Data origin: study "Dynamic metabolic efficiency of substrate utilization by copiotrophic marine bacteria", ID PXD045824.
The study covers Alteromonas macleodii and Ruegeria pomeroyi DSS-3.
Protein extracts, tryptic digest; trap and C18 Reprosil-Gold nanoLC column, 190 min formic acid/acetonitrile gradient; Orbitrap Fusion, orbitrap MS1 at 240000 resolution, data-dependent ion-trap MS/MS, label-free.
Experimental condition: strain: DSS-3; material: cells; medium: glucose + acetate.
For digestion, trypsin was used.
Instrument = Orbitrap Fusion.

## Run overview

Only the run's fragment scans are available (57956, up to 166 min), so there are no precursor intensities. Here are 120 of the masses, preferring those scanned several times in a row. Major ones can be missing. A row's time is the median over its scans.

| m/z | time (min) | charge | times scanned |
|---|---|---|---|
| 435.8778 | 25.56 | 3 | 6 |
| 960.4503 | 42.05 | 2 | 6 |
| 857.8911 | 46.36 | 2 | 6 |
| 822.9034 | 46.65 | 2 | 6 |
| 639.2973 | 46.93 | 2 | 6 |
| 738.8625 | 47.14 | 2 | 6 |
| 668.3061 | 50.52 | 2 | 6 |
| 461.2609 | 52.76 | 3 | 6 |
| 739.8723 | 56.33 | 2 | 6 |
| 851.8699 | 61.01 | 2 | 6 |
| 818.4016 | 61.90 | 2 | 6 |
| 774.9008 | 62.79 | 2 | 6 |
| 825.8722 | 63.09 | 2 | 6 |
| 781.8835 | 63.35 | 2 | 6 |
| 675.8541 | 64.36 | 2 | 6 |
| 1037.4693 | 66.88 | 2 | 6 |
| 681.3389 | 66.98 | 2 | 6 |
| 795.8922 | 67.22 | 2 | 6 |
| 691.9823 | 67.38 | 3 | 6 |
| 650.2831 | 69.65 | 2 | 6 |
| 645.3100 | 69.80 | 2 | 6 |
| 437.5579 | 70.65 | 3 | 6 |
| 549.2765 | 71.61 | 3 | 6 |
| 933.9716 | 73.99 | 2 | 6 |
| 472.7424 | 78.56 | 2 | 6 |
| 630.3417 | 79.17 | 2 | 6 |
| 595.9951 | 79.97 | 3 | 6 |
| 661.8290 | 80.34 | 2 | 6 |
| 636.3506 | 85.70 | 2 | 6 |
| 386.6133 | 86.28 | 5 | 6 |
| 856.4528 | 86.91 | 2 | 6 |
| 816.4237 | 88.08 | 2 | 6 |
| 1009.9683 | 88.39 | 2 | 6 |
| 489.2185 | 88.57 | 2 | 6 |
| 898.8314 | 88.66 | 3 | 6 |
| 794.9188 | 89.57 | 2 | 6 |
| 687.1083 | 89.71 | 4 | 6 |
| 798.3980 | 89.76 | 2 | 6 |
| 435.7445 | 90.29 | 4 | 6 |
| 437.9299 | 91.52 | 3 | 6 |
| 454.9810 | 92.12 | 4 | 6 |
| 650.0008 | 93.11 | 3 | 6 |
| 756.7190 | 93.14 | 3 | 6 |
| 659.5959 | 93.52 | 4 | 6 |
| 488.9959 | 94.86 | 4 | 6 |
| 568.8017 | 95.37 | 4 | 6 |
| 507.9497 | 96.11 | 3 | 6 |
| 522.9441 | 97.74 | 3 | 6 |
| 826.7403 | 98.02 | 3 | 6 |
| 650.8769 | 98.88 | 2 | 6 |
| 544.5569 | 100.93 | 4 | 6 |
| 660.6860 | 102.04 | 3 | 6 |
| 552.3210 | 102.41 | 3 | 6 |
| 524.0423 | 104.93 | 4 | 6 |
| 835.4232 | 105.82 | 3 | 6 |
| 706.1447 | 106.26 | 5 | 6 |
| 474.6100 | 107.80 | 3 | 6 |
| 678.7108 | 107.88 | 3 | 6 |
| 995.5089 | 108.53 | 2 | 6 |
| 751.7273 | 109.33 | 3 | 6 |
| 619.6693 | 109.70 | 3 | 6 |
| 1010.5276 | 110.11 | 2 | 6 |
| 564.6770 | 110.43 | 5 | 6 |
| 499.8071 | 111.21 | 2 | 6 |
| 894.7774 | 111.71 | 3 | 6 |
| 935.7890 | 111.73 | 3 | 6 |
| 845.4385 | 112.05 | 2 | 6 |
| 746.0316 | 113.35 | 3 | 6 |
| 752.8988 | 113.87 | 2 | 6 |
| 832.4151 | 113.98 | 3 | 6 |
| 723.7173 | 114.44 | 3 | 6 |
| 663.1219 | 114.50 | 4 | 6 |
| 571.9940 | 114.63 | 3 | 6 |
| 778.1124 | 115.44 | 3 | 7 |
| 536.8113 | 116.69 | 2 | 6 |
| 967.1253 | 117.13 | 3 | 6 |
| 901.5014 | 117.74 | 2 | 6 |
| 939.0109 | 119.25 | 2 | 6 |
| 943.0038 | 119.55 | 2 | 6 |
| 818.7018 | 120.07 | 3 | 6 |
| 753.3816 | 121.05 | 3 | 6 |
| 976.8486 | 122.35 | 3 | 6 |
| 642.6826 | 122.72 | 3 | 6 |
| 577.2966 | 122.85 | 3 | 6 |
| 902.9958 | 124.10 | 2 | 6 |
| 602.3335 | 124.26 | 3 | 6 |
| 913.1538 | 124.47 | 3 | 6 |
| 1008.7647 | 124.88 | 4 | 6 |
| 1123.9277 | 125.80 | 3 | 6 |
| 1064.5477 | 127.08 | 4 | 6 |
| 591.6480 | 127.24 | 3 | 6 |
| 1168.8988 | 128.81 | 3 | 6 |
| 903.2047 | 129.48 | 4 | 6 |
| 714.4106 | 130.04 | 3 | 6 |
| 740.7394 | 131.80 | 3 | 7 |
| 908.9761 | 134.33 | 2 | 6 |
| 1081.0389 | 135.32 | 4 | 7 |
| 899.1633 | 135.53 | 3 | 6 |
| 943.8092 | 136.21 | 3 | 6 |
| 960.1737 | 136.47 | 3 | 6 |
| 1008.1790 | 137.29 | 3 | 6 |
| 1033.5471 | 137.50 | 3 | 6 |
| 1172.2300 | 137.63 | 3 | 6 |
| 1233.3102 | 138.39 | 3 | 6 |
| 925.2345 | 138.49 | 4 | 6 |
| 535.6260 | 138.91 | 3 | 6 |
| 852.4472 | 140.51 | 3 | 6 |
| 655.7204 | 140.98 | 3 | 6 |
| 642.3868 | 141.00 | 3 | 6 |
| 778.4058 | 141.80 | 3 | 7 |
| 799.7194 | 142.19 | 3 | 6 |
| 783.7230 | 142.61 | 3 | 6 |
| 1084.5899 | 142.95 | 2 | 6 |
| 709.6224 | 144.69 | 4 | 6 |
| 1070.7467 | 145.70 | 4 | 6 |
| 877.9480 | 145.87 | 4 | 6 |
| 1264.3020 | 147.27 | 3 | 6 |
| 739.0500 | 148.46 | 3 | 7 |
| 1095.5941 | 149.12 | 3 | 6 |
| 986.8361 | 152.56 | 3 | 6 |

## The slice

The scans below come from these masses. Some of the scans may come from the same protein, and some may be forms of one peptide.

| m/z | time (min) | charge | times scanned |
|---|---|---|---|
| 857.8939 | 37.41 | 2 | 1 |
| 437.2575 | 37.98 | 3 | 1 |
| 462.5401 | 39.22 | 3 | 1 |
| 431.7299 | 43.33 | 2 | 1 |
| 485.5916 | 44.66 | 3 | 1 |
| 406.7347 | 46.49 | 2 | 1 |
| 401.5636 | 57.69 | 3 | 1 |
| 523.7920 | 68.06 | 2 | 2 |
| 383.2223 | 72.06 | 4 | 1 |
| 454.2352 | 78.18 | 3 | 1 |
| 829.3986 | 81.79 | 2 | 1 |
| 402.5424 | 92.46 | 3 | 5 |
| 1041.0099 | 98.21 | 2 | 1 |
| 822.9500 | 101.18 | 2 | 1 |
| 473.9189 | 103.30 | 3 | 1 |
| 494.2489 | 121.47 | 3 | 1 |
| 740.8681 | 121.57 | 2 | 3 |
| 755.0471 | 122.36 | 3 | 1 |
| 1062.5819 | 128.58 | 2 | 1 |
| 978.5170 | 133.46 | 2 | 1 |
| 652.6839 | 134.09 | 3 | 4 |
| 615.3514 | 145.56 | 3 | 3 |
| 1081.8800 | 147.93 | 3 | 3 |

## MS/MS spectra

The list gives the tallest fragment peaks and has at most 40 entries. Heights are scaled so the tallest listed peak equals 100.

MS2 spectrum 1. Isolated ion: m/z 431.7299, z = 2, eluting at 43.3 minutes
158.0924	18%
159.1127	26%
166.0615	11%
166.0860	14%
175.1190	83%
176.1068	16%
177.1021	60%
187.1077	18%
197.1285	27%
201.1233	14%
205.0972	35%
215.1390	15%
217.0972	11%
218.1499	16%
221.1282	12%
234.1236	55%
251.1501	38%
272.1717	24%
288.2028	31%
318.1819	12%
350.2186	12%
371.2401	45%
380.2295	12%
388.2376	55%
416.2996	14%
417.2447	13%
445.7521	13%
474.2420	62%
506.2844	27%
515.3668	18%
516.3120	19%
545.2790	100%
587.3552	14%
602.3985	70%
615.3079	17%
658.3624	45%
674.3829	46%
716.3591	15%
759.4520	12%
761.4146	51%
Peak labels: 175.1190 y1 +R, 474.2420 y4 +GQN, 545.2790 y5 +A, 658.3624 y6 +L, 205.0972 b2 +GF, 318.1819 b3 +L, 158.0924 y1-NH3, 177.1021 a2
Candidates:
1) GFLAGQNR [95%]

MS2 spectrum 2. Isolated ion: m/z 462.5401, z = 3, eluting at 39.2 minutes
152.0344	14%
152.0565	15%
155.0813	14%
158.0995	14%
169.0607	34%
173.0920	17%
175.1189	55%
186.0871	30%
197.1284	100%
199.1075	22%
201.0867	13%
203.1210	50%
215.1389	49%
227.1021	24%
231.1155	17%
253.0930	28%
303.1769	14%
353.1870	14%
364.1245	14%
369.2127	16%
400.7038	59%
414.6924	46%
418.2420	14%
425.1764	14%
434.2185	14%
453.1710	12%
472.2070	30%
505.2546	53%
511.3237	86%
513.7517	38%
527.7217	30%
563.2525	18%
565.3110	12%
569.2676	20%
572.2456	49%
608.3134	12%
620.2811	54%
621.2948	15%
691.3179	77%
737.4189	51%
Peak labels: 175.1189 y1 +R, 303.1769 y2 +Q, 434.2185 y3 +M, 505.2546 y4 +A, 620.2811 y5 +D, 691.3179 y6 +A, 414.6924 y7^2 +H, 472.2070 y8^2 +D, 572.2456 y10^2 +AE, 527.7217 y9-H2O^2, 215.1389 a2, 453.1710 internal-AEDH
Candidates:
1) EIAEDHADAMQR [99%]

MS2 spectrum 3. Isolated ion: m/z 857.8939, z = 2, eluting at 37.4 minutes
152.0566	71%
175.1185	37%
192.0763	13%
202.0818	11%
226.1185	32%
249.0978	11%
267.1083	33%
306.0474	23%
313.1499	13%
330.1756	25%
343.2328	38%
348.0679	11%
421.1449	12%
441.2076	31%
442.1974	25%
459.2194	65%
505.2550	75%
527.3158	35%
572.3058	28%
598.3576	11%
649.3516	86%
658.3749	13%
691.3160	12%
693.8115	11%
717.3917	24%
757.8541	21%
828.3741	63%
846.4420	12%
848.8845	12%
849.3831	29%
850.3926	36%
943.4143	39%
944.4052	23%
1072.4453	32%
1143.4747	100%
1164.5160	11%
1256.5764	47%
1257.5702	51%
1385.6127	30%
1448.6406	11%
Relative to scan 2, this peptide measures about 329.17 Da heavier. Recurring here: that scan's y1, y4 and y6.
Peak labels: 175.1185 y1 +R, 505.2550 y4 +AMQ, 691.3160 y6 +AD, 828.3741 y7 +H, 943.4143 y8 +D, 1072.4453 y9 +E, 1143.4747 y10 +A, 1256.5764 y11 +I, 1385.6127 y12 +E, 202.0818 b2 +SN, 330.1756 b3 +K, 459.2194 b4 +E, 572.3058 b5 +I, 313.1499 b3-NH3, 441.2076 b4-H2O, 442.1974 b4-NH3, 848.8845 precursor-H2O^2, 849.3831 precursor-NH3^2, 1257.5702 y11 iso1
Candidates:
1) SNKEIAEDHADAMQR [99%]

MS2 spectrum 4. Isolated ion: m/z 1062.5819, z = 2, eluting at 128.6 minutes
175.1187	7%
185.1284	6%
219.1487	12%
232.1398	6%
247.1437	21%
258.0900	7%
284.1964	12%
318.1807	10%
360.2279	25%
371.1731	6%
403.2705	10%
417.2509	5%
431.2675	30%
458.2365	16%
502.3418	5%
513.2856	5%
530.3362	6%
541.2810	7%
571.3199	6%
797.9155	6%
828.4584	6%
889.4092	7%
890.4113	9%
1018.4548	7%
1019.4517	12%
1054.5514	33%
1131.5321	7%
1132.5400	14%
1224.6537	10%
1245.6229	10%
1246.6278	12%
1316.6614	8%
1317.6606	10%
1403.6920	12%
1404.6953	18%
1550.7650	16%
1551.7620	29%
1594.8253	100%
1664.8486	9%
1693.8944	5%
Peak labels: 175.1187 y1 +R, 232.1398 y2 +G, 458.2365 y4 +PE, 571.3199 y5 +L, 828.4584 y8 +GTV, 1054.5514 y10 +PE, 1224.6537 y12 +GL, 1594.8253 y15 +PC[+57.0215]L, 797.9155 y15^2, 1693.8944 y16 +V, 247.1437 b2 +FV, 360.2279 b3 +L, 431.2675 b4 +A, 530.3362 b5 +V, 219.1487 a2, 403.2705 a4, 502.3418 a5, 185.1284 internal-LA, 258.0900 internal-PC[+57.0215], 284.1964 internal-VLA, 371.1731 internal-PC[+57.0215]L, 541.2810 internal-PC[+57.0215]LGL
Candidates:
1) FVLAVPC[+57.0215]LGLPEGTVLPEGR [99%]

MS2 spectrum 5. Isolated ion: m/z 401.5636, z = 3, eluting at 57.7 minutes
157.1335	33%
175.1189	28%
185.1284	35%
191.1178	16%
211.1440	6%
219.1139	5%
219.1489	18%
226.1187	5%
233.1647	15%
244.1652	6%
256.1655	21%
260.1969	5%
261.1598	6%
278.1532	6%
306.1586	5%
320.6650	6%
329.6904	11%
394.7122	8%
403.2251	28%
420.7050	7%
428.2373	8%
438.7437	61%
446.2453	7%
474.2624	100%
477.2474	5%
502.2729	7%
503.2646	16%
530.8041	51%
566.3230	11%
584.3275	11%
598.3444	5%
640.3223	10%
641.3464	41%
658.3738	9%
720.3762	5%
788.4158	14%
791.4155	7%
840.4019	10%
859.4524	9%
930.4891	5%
Peak labels: 175.1189 y1 +R, 658.3738 y6, 329.6904 y6^2, 403.2251 y7^2 +F, 438.7437 y8^2 +A, 474.2624 y9^2 +A, 530.8041 y10^2 +L, 566.3230 y11^2 +A, 256.1655 b3 +AAL, 428.2373 y3-NH3, 788.4158 y7-NH3, 394.7122 y7-NH3^2, 859.4524 y8-NH3, 930.4891 y9-NH3, 641.3464 b8-H2O, 157.1335 internal-AL-CO, 185.1284 internal-AL, 191.1178 internal-AF-CO, 219.1139 internal-AF
Candidates:
1) AALAAFGGVNRR [99%]

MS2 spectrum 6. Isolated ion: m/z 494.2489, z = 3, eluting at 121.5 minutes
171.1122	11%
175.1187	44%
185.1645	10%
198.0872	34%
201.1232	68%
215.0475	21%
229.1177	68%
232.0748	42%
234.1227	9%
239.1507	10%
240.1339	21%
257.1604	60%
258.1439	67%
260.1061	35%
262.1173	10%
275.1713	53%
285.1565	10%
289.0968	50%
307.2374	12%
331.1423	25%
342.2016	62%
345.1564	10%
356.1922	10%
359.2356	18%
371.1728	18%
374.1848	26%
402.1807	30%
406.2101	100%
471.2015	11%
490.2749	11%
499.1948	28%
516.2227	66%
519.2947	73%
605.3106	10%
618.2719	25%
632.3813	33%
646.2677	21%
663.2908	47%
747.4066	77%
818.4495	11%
Peak labels: 275.1713 y2 +QK, 406.2101 y3 +M, 519.2947 y4 +L, 632.3813 y5 +L, 747.4066 y6 +D, 818.4495 y7 +A, 232.0748 b2 +AC[+57.0215], 289.0968 b3 +G, 402.1807 b4 +L, 516.2227 b5 +N, 663.2908 b6 +F, 257.1604 y2-H2O, 258.1439 y2-NH3, 499.1948 b5-NH3, 646.2677 b6-NH3, 374.1848 a4, 171.1122 internal-GL, 201.1232 internal-DL-CO, 229.1177 internal-DL, 234.1227 internal-NF-CO, 260.1061 internal-MQ, 262.1173 internal-NF, 285.1565 internal-GLN, 331.1423 internal-C[+57.0215]GL, 342.2016 internal-DLL
Candidates:
1) AC[+57.0215]GLNFADLLMQK [99%]

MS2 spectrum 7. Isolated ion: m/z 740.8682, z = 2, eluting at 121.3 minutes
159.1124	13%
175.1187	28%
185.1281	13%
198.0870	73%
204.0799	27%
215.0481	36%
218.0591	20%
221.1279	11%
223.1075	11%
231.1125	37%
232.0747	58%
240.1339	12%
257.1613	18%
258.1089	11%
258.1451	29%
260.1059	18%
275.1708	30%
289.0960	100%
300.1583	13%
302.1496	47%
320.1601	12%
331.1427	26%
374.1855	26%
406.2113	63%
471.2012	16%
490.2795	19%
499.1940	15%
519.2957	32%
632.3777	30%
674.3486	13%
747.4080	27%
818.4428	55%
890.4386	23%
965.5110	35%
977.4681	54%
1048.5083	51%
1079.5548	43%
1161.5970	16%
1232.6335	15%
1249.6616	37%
The same neutral mass as scan 6, at another charge and at about the same time. Recurring here: that scan's b2, b3, y2, y3, y4, y5, y6 and y7.
Peak labels: 275.1708 y2 +QK, 406.2113 y3 +M, 519.2957 y4 +L, 632.3777 y5 +L, 747.4080 y6 +D, 818.4428 y7 +A, 965.5110 y8 +F, 1079.5548 y9 +N, 1249.6616 y11 +GL, 232.0747 b2 +AC[+57.0215], 289.0960 b3 +G, 257.1613 y2-H2O, 258.1451 y2-NH3, 1232.6335 y11-NH3, 499.1940 b5-NH3, 204.0799 a2, 218.0591 internal-C[+57.0215]G, 260.1059 internal-MQ, 331.1427 internal-C[+57.0215]GL
Candidates:
1) AC[+57.0215]GLNFADLLMQK [99%]

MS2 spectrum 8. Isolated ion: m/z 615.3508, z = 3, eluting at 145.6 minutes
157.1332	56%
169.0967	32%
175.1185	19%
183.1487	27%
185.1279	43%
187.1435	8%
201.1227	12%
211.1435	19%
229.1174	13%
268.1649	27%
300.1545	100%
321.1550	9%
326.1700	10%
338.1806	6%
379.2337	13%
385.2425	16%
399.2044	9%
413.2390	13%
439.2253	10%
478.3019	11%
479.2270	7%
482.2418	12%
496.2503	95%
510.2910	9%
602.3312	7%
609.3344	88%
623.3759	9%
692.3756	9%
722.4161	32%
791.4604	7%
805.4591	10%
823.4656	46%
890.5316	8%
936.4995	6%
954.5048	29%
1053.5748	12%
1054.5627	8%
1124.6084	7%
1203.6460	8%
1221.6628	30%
Peak labels: 175.1185 y1 +R, 338.1806 y2 +Y, 439.2253 y3 +T, 496.2503 y4 +G, 609.3344 y5 +I, 722.4161 y6 +L, 823.4656 y7 +T, 954.5048 y8 +M, 1053.5748 y9 +V, 1124.6084 y10 +A, 1221.6628 y11 +P, 185.1279 b2 +AL, 300.1545 b3 +D, 413.2390 b4 +L, 510.2910 b5 +P, 623.3759 b6 +L, 791.4604 b8 +PA, 890.5316 b9 +V, 321.1550 y2-NH3, 479.2270 y4-NH3, 805.4591 y7-H2O, 936.4995 y8-H2O, 1203.6460 y11-H2O, 602.3312 y11-H2O^2, 157.1332 a2, 385.2425 a4, 169.0967 internal-PA, 183.1487 internal-LP-CO, 201.1227 internal-LD-CO, 211.1435 internal-LP, 229.1174 internal-LD, 268.1649 internal-PAV, 326.1700 internal-DLP, 379.2337 internal-PLPA, 399.2044 internal-PAVM, 478.3019 internal-PLPAV
Candidates:
1) ALDLPLPAVMTLIGTYR [99%]

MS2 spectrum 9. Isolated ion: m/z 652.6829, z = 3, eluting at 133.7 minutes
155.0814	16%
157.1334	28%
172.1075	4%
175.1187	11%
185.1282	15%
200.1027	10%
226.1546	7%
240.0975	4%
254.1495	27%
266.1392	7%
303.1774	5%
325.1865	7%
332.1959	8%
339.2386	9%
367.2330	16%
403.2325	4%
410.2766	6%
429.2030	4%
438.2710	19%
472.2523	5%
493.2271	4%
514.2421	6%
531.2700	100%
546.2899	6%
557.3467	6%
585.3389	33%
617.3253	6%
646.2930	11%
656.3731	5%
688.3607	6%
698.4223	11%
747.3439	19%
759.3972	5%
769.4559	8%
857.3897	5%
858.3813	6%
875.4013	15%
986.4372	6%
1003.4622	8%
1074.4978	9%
Peak labels: 175.1187 y1 +R, 303.1774 y2 +Q, 531.2700 y4 +PM, 266.1392 y4^2, 646.2930 y5 +D, 747.3439 y6 +T, 875.4013 y7 +Q, 1003.4622 y8 +Q, 1074.4978 y9 +A, 185.1282 b2 +AL, 438.2710 b5 +PGV, 769.4559 b8 +IAF, 514.2421 y4-NH3, 857.3897 y7-H2O, 858.3813 y7-NH3, 429.2030 y7-H2O^2, 986.4372 y8-NH3, 493.2271 y8-H2O^2, 157.1334 a2, 410.2766 a5, 155.0814 internal-PG, 172.1075 internal-AQ-CO, 200.1027 internal-AQ, 254.1495 internal-PGV, 332.1959 internal-IAF, 367.2330 internal-LPGV, 403.2325 internal-AFIA, 585.3389 internal-PGVIAF
Candidates:
1) ALPGVIAFIAQQTDPMQR [99%]
Likely co-fragmented peptide: ALGDVTVLAAGASAAAAGEAAAK [z=3] - 546.2899 y6, 617.3253 y7, 688.3607 y8, 759.3972 y9

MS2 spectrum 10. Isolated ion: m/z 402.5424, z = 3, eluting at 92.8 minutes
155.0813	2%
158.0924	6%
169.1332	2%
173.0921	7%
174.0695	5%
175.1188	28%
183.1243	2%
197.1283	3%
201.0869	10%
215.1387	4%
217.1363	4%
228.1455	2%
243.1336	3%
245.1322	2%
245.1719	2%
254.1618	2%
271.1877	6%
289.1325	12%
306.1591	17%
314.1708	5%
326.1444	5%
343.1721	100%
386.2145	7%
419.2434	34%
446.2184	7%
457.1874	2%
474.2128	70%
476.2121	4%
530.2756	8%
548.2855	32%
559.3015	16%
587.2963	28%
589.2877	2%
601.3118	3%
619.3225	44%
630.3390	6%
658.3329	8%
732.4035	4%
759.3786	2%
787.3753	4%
Peak labels: 175.1188 y1 +R, 306.1591 y2 +M, 419.2434 y3 +L, 548.2855 y4 +E, 619.3225 y5 +A, 732.4035 y6 +L, 228.1455 b2 +RA, 343.1721 b3 +D, 474.2128 b4 +M, 587.2963 b5 +L, 658.3329 b6 +A, 787.3753 b7 +E, 158.0924 y1-NH3, 289.1325 y2-NH3, 530.2756 y4-H2O, 601.3118 y5-H2O, 326.1444 b3-NH3, 457.1874 b4-NH3, 446.2184 a4, 559.3015 a5, 630.3390 a6, 759.3786 a7, 173.0921 internal-AE-CO, 201.0869 internal-AE, 215.1387 internal-EL-CO, 217.1363 internal-ML-CO, 243.1336 internal-EL, 245.1322 internal-ML, 314.1708 internal-LAE
Candidates:
1) RADMLAELMR [99%]

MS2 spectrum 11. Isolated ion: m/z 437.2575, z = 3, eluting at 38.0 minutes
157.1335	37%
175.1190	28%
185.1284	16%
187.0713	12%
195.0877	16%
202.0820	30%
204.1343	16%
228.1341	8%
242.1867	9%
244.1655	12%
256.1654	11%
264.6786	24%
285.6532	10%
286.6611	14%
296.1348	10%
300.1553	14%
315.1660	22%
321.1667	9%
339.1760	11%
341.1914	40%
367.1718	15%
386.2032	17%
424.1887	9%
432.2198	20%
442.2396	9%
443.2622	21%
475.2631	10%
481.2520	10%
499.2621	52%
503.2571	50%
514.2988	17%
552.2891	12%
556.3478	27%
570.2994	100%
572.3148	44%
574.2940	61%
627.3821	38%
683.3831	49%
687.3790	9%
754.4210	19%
Peak labels: 204.1343 y2 +GK, 341.1914 y3 +H, 442.2396 y4 +T, 499.2621 y5 +G, 570.2994 y6 +A, 285.6532 y6^2, 683.3831 y7 +I, 754.4210 y8 +A, 242.1867 b2 +LK, 443.2622 b4 +SN, 556.3478 b5 +I, 627.3821 b6 +A, 481.2520 y5-H2O, 552.2891 y6-H2O, 157.1335 internal-IA-CO, 185.1284 internal-IA, 195.0877 internal-HG, 202.0820 internal-SN, 228.1341 internal-NI, 256.1654 internal-AIA, 296.1348 internal-GTH, 315.1660 internal-SNI, 367.1718 internal-AGTH, 386.2032 internal-SNIA
Candidates:
1) LKSNIAIAGTHGK [99%]

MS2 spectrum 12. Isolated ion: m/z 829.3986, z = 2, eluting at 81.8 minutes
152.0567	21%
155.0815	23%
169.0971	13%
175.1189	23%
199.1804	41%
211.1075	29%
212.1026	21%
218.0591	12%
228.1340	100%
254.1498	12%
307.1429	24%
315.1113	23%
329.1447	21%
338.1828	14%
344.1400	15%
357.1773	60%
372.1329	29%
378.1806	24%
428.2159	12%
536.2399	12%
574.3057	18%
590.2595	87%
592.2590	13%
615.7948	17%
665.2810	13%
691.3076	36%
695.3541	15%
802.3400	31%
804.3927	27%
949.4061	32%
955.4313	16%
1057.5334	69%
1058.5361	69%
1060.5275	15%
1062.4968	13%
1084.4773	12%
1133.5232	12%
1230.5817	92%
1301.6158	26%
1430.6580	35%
Peak labels: 536.2399 y4, 665.2810 y5 +E, 802.3400 y6 +H, 949.4061 y7 +F, 1062.4968 y8 +I, 1133.5232 y9 +A, 1230.5817 y10 +P, 615.7948 y10^2, 1301.6158 y11 +A, 1430.6580 y12 +E, 228.1340 b2 +VQ, 357.1773 b3 +E, 428.2159 b4 +A, 211.1075 b2-NH3, 169.0971 internal-AP, 329.1447 internal-QEA, 695.3541 internal-PAIFHE
Candidates:
1) VQEAPAIFHEMEEK [99%]

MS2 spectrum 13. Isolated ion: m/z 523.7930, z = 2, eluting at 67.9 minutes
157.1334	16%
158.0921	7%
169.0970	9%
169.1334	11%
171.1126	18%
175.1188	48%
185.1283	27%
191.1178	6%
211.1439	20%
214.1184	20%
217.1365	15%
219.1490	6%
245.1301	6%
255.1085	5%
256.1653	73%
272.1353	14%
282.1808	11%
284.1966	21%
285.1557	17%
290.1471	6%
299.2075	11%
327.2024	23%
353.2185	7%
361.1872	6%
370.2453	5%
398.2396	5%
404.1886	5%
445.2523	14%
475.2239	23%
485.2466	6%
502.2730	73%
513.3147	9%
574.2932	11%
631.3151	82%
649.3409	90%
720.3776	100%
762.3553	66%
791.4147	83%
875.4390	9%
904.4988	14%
Relative to scan 5, this peptide measures about 156.10 Da lighter. The peaks in common include that scan's b3 and y1. Moved by the same mass: that scan's y6 to 502.2730 (y5 here).
Peak labels: 175.1188 y1 +R, 445.2523 y4 +GVN, 502.2730 y5 +G, 649.3409 y6 +F, 720.3776 y7 +A, 791.4147 y8 +A, 904.4988 y9 +L, 256.1653 b3 +AAL, 327.2024 b4 +A, 398.2396 b5 +A, 158.0921 y1-NH3, 272.1353 y2-NH3, 485.2466 y5-NH3, 299.2075 a4, 370.2453 a5, 157.1334 internal-AL-CO, 185.1283 internal-AL, 214.1184 internal-VN, 361.1872 internal-FGGV
Candidates:
1) AALAAFGGVNR [99%]
Likely co-fragmented peptide: GLIMGVANDR [z=2] - 171.1126 b2, 284.1966 b3, 290.1471 y2, 404.1886 y3, 475.2239 y4, 574.2932 y5, 631.3151 y6, 762.3553 y7, 875.4390 y8

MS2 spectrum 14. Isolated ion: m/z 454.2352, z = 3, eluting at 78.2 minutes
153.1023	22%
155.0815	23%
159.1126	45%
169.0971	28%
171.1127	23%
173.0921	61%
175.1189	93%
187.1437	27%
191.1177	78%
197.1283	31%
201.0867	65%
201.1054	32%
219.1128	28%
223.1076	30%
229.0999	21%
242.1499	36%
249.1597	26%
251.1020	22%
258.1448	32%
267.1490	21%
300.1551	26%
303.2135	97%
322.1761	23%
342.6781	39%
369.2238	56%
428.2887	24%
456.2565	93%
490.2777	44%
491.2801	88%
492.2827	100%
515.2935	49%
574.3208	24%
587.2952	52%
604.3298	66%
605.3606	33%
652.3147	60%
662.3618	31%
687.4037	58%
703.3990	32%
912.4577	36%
Peak labels: 175.1189 y1 +R, 303.2135 y2 +K, 515.2935 y4 +PD, 662.3618 y5 +F, 912.4577 y7 +SY, 173.0921 b2 +AT, 155.0815 b2-H2O
Candidates:
1) ATLYSYFPDKR [99%]

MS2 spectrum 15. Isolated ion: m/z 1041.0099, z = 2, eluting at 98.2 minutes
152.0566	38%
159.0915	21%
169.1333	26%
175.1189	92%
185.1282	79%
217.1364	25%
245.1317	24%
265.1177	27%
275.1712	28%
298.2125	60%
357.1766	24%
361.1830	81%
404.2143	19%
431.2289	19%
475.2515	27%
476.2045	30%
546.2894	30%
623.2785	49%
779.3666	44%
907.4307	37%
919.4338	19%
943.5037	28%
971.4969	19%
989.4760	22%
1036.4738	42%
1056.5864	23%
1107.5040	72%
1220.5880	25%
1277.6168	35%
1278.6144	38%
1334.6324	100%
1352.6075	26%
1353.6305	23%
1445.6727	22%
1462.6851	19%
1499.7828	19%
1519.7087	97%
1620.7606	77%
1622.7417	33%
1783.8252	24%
Peak labels: 175.1189 y1 +R, 361.1830 y3 +AD, 476.2045 y4 +D, 623.2785 y5 +F, 779.3666 y7 +GV, 907.4307 y8 +Q, 1036.4738 y9 +E, 1107.5040 y10 +A, 1220.5880 y11 +L, 1277.6168 y12 +G, 1334.6324 y13 +G, 1462.6851 y14 +Q, 1519.7087 y15 +G, 1620.7606 y16 +T, 1783.8252 y17 +Y, 185.1282 b2 +IA, 298.2125 b3 +I, 1445.6727 y14-NH3, 265.1177 internal-YT, 1278.6144 y12 iso1
Candidates:
1) IAIYTGQGGLAEQGVFDADR [90%]
Likely co-fragmented peptide: IMAGLDKDFTGEAWAAEGAK [z=2] - 245.1317 b2, 275.1712 y3, 404.2143 y4, 475.2515 y5, 546.2894 y6, 1352.6075 y13

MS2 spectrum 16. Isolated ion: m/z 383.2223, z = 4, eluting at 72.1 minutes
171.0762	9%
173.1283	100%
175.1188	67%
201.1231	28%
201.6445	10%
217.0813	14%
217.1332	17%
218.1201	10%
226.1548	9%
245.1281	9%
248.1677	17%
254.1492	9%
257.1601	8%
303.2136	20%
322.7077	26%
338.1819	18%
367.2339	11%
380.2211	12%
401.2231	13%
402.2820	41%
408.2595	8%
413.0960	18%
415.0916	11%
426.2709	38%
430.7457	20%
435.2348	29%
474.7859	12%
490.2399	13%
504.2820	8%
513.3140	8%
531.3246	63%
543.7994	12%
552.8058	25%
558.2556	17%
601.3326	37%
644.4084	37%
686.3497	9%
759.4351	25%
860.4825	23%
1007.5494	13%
Peak labels: 175.1188 y1 +R, 303.2136 y2 +K, 402.2820 y3 +V, 201.6445 y3^2, 531.3246 y4 +E, 644.4084 y5 +I, 322.7077 y5^2, 759.4351 y6 +D, 380.2211 y6^2, 860.4825 y7 +T, 430.7457 y7^2, 1007.5494 y8 +F, 504.2820 y8^2, 552.8058 y9^2 +P, 601.3326 y10^2 +P, 401.2231 y10^3, 201.1231 b2 +SI, 426.2709 b4 +KP, 513.3140 y4-H2O, 257.1601 y4-H2O^2, 543.7994 y9-H2O^2, 408.2595 b4-H2O, 173.1283 a2, 217.0813 internal-TD, 217.1332 internal-PF-CO, 226.1548 internal-KP, 245.1281 internal-PF, 558.2556 internal-PPFTD
Candidates:
1) SIKPPFTDIEVKR [99%]

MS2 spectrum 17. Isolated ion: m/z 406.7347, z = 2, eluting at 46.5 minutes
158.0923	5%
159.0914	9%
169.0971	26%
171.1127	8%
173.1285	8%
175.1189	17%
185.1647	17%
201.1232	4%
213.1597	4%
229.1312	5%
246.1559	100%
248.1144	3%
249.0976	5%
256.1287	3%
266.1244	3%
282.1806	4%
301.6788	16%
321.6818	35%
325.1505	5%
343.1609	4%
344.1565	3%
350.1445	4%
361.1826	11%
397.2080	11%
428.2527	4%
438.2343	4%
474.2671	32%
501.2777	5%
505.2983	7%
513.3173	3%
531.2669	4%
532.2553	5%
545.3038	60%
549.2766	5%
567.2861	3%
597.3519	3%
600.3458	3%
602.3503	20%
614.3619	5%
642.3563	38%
Peak labels: 175.1189 y1 +R, 246.1559 y2 +A, 361.1826 y3 +D, 474.2671 y4 +L, 545.3038 y5 +A, 642.3563 y6 +P, 321.6818 y6^2, 171.1127 b2 +AV, 158.0923 y1-NH3, 229.1312 y2-NH3, 344.1565 y3-NH3, 169.0971 internal-PA, 282.1806 internal-PAL, 397.2080 internal-PALD
Candidates:
1) AVPALDAR [99%]

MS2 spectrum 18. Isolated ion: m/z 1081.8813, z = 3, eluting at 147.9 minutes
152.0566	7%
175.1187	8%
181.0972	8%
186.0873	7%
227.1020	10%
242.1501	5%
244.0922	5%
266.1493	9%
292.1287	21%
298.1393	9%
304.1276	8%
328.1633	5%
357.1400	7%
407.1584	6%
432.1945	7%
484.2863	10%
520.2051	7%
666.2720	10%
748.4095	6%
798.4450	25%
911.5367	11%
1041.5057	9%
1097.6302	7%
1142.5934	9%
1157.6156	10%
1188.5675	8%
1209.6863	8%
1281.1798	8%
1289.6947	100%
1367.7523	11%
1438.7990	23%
Peak labels: 484.2863 y4, 798.4450 y8, 911.5367 y9 +L, 1209.6863 y12 +INA, 1367.7523 y14 +GT, 1438.7990 y15 +A, 1289.6947 y26^2, 666.2720 b6, 1281.1798 y26-NH3^2, 304.1276 b3-H2O, 432.1945 b4-H2O, 186.0873 internal-NA, 242.1501 internal-ALG, 244.0922 internal-QD, 266.1493 internal-PPA, 292.1287 internal-YQ, 407.1584 internal-YQD
Candidates:
1) GTYQDTPPAPFTLGMEVAGTINALGTGVSHLK [60%]

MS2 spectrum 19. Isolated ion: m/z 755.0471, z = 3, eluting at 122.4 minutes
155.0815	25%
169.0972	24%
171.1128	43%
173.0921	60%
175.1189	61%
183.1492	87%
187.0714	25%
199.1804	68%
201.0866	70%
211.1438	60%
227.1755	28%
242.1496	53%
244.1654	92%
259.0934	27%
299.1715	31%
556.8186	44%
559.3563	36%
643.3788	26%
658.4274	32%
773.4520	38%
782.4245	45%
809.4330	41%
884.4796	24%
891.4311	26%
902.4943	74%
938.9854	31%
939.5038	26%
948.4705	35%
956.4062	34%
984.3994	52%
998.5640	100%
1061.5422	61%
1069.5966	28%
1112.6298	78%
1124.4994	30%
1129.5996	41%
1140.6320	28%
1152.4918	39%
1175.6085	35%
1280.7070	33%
Peak labels: 998.5640 y9, 1069.5966 y10 +A, 1140.6320 y11 +A, 201.0866 b2 +AE, 884.4796 y8-NH3, 173.0921 a2
Candidates:
1) AEEEFGALFEAAPDLAGRLEK [60%]

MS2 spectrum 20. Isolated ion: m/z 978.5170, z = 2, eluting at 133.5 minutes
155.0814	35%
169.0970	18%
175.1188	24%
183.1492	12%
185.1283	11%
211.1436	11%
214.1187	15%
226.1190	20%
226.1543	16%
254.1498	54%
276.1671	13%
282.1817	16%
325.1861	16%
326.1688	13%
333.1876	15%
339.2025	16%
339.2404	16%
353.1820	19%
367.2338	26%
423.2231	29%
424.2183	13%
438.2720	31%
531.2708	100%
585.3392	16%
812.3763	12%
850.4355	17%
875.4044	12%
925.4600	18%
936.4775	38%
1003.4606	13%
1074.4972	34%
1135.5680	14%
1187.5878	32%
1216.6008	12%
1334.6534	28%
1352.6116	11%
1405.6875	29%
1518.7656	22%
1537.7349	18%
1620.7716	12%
The same neutral mass as scan 9, at another charge and at about the same time. Shared peaks include scan 9's b2, b5, y1, y4, y7, y8 and y9.
Peak labels: 175.1188 y1 +R, 531.2708 y4 +PMQ, 875.4044 y7 +QTD, 1003.4606 y8 +Q, 1074.4972 y9 +A, 1187.5878 y10 +I, 1334.6534 y11 +F, 1405.6875 y12 +A, 1518.7656 y13 +I, 185.1283 b2 +AL, 282.1817 b3 +P, 339.2025 b4 +G, 438.2720 b5 +V, 155.0814 internal-PG, 183.1492 internal-LP-CO, 211.1436 internal-LP, 254.1498 internal-PGV, 367.2338 internal-LPGV, 585.3392 internal-PGVIAF
Candidates:
1) ALPGVIAFIAQQTDPMQR [90%]

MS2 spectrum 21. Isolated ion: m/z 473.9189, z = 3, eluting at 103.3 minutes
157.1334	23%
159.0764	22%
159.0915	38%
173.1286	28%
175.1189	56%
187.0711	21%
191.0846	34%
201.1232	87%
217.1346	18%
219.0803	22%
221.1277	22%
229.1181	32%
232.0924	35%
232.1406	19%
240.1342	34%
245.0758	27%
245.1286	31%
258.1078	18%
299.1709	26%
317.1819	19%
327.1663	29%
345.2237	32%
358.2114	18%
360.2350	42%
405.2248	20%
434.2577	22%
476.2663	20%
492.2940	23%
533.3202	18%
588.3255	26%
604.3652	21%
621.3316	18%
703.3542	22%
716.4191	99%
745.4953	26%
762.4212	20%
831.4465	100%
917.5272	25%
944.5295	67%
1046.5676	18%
Peak labels: 360.2350 y3 +GRK, 716.4191 y6 +GWL, 831.4465 y7 +D, 944.5295 y8 +L, 219.0803 b2 +MS, 191.0846 a2, 232.0924 internal-SGS, 159.0915 imm. W
Candidates:
1) MSGSILDGWLGRK [90%]
Likely co-fragmented peptide: AADLGLLGHEAELAVMRK [z=4] - 258.1078 b3, 533.3202 y4, 917.5272 y8, 1046.5676 y9

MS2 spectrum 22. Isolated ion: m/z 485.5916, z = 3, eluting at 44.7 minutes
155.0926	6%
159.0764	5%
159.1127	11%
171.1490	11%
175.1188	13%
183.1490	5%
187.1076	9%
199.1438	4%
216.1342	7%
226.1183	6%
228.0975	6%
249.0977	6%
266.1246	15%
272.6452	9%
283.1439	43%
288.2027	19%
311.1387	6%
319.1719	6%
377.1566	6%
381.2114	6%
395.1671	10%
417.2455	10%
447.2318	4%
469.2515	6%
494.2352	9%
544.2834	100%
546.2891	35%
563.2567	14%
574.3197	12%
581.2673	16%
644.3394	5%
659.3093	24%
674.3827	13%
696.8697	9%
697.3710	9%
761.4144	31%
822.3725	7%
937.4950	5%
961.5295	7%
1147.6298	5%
Peak labels: 175.1188 y1 +R, 288.2027 y2 +L, 417.2455 y3 +E, 546.2891 y4 +E, 674.3827 y5 +K, 761.4144 y6 +S, 381.2114 y6^2, 961.5295 y8 +SI, 266.1246 b2 +HQ, 395.1671 b3 +E, 494.2352 b4 +V, 581.2673 b5 +S, 249.0977 b2-NH3, 377.1566 b3-H2O, 563.2567 b5-H2O
Candidates:
1) HQEVSISKEELR [99%]

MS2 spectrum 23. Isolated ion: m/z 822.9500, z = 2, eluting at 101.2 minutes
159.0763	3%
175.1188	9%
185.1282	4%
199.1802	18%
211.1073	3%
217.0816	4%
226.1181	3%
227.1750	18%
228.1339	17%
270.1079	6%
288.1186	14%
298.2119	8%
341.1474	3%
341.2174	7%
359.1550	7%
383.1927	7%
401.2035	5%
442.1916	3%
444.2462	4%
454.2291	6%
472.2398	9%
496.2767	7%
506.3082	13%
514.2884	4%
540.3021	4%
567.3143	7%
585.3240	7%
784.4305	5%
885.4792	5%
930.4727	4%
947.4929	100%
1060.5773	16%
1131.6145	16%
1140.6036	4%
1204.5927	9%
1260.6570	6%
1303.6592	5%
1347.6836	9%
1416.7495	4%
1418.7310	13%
Peak labels: 175.1188 y1 +R, 506.3082 y4 +LAF, 947.4929 y8, 1060.5773 y9 +L, 1131.6145 y10 +A, 1260.6570 y11 +E, 1347.6836 y12 +S, 1418.7310 y13 +A, 227.1750 b2 +LL, 298.2119 b3 +A, 514.2884 b5 +SE, 585.3240 b6 +A, 930.4727 y8-NH3, 496.2767 b5-H2O, 567.3143 b6-H2O, 199.1802 a2, 159.0763 internal-AS, 185.1282 internal-LA, 217.0816 internal-SE, 226.1181 internal-PQ, 270.1079 internal-ASE-H2O, 288.1186 internal-ASE, 359.1550 internal-ASEA, 401.2035 internal-LASE, 442.1916 internal-PQTD
Candidates:
1) LLASEALPQTDLAFR [99%]
Likely co-fragmented peptide: VQLVGDDLFVTNPAR [z=2] - 228.1339 b2, 341.2174 b3, 1204.5927 y11, 1303.6592 y12, 1416.7495 y13

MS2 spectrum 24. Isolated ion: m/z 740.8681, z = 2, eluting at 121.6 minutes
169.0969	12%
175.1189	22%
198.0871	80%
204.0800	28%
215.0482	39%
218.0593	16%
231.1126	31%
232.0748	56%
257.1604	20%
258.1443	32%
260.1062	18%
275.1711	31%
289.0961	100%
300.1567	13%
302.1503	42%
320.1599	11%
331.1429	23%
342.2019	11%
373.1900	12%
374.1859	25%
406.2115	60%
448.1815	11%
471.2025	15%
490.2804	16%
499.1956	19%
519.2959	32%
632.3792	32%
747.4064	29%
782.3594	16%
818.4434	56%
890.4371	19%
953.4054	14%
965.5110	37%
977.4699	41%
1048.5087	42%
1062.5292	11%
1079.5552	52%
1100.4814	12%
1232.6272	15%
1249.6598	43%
The same precursor as scan 7 and at about the same time. Recurring here: scan 7's y3, y4, y5, y6, y7, y8, y9 and y11.
Peak labels: 275.1711 y2 +QK, 406.2115 y3 +M, 519.2959 y4 +L, 632.3792 y5 +L, 747.4064 y6 +D, 818.4434 y7 +A, 965.5110 y8 +F, 1079.5552 y9 +N, 1249.6598 y11 +GL, 232.0748 b2 +AC[+57.0215], 289.0961 b3 +G, 257.1604 y2-H2O, 258.1443 y2-NH3, 1062.5292 y9-NH3, 1232.6272 y11-NH3, 499.1956 b5-NH3, 204.0800 a2, 218.0593 internal-C[+57.0215]G, 260.1062 internal-MQ, 300.1567 internal-ADL, 331.1429 internal-C[+57.0215]GL, 342.2019 internal-DLL, 373.1900 internal-LMQ, 448.1815 internal-NFAD
Candidates:
1) AC[+57.0215]GLNFADLLMQK [99%]

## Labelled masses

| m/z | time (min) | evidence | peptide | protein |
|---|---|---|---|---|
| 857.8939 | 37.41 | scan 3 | SNKEIAEDHADAMQR | Orc1-like AAA ATPase domain-containing protein (Q5LL26) |
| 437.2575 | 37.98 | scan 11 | LKSNIAIAGTHGK | murC |
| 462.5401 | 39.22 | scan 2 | EIAEDHADAMQR | Orc1-like AAA ATPase domain-containing protein (Q5LL26) |
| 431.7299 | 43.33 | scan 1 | GFLAGQNR | Protoporphyrinogen IX oxidase (Q5LLM9) |
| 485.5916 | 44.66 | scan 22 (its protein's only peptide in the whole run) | HQEVSISKEELR | Uncharacterized protein (A0A850LHF8) (rests on one peptide) |
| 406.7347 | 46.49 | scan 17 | AVPALDAR | Orc1-like AAA ATPase domain-containing protein (Q5LL26) |
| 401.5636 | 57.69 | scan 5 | AALAAFGGVNRR | murC |
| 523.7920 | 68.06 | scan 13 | AALAAFGGVNR | murC |
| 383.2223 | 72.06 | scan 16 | SIKPPFTDIEVKR | opuD |
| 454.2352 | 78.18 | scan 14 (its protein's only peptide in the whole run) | ATLYSYFPDKR | Transcriptional regulator, TetR family (Q5LLT0) (rests on one peptide) |
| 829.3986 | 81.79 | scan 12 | VQEAPAIFHEMEEK | Protoporphyrinogen IX oxidase (Q5LLM9) |
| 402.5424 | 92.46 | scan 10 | RADMLAELMR | murC |
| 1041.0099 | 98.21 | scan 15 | IAIYTGQGGLAEQGVFDADR | Oxidoreductase, zinc-binding dehydrogenase family (Q5LP88) |
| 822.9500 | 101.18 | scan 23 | LLASEALPQTDLAFR | Orc1-like AAA ATPase domain-containing protein (Q5LL26) |
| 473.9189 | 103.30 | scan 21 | MSGSILDGWLGRK | Orc1-like AAA ATPase domain-containing protein (Q5LL26) |
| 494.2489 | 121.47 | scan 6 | AC[+57.0215]GLNFADLLMQK | Oxidoreductase, zinc-binding dehydrogenase family (Q5LP88) |
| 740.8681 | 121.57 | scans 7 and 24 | AC[+57.0215]GLNFADLLMQK | Oxidoreductase, zinc-binding dehydrogenase family (Q5LP88) |
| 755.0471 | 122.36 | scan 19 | AEEEFGALFEAAPDLAGRLEK (uncertain) | Orc1-like AAA ATPase domain-containing protein (Q5LL26), if the peptide is right |
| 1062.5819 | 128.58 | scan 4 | FVLAVPC[+57.0215]LGLPEGTVLPEGR | Orc1-like AAA ATPase domain-containing protein (Q5LL26) |
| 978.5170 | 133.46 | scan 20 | ALPGVIAFIAQQTDPMQR | Orc1-like AAA ATPase domain-containing protein (Q5LL26) |
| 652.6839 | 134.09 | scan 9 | ALPGVIAFIAQQTDPMQR | Orc1-like AAA ATPase domain-containing protein (Q5LL26) |
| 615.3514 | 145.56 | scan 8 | ALDLPLPAVMTLIGTYR | Aspartate carbamoyltransferase catalytic subunit (Q5LX76) |
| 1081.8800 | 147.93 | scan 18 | GTYQDTPPAPFTLGMEVAGTINALGTGVSHLK (uncertain) | Oxidoreductase, zinc-binding dehydrogenase family (Q5LP88), if the peptide is right |

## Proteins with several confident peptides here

- Scans 1 and 12: 2 peptides of Protoporphyrinogen IX oxidase (SPO3893, Q5LLM9). These scans cover residues 45-58 and 115-122 of its 150 residues.
- Scans 2, 3, 4, 9, 17, 20, 21 and 23: 7 peptides of Orc1-like AAA ATPase domain-containing protein (SPOA0203, Q5LL26). These scans cover residues 146-153, 521-540, 794-808, 847-864, 885-897 and 979-993 of its 1099 residues. Scan 19 may belong here too.
- Scans 5, 10, 11 and 13: 4 peptides of UDP-N-acetylmuramate--L-alanine ligase (murC, Q5LU62). These scans cover residues 100-122 and 310-321 of its 465 residues.
- Scans 6, 7, 15 and 24: 2 peptides of Oxidoreductase, zinc-binding dehydrogenase family (SPO2960, Q5LP88). These scans cover residues 34-46 and 83-102 of its 318 residues. Scan 18 may belong here too.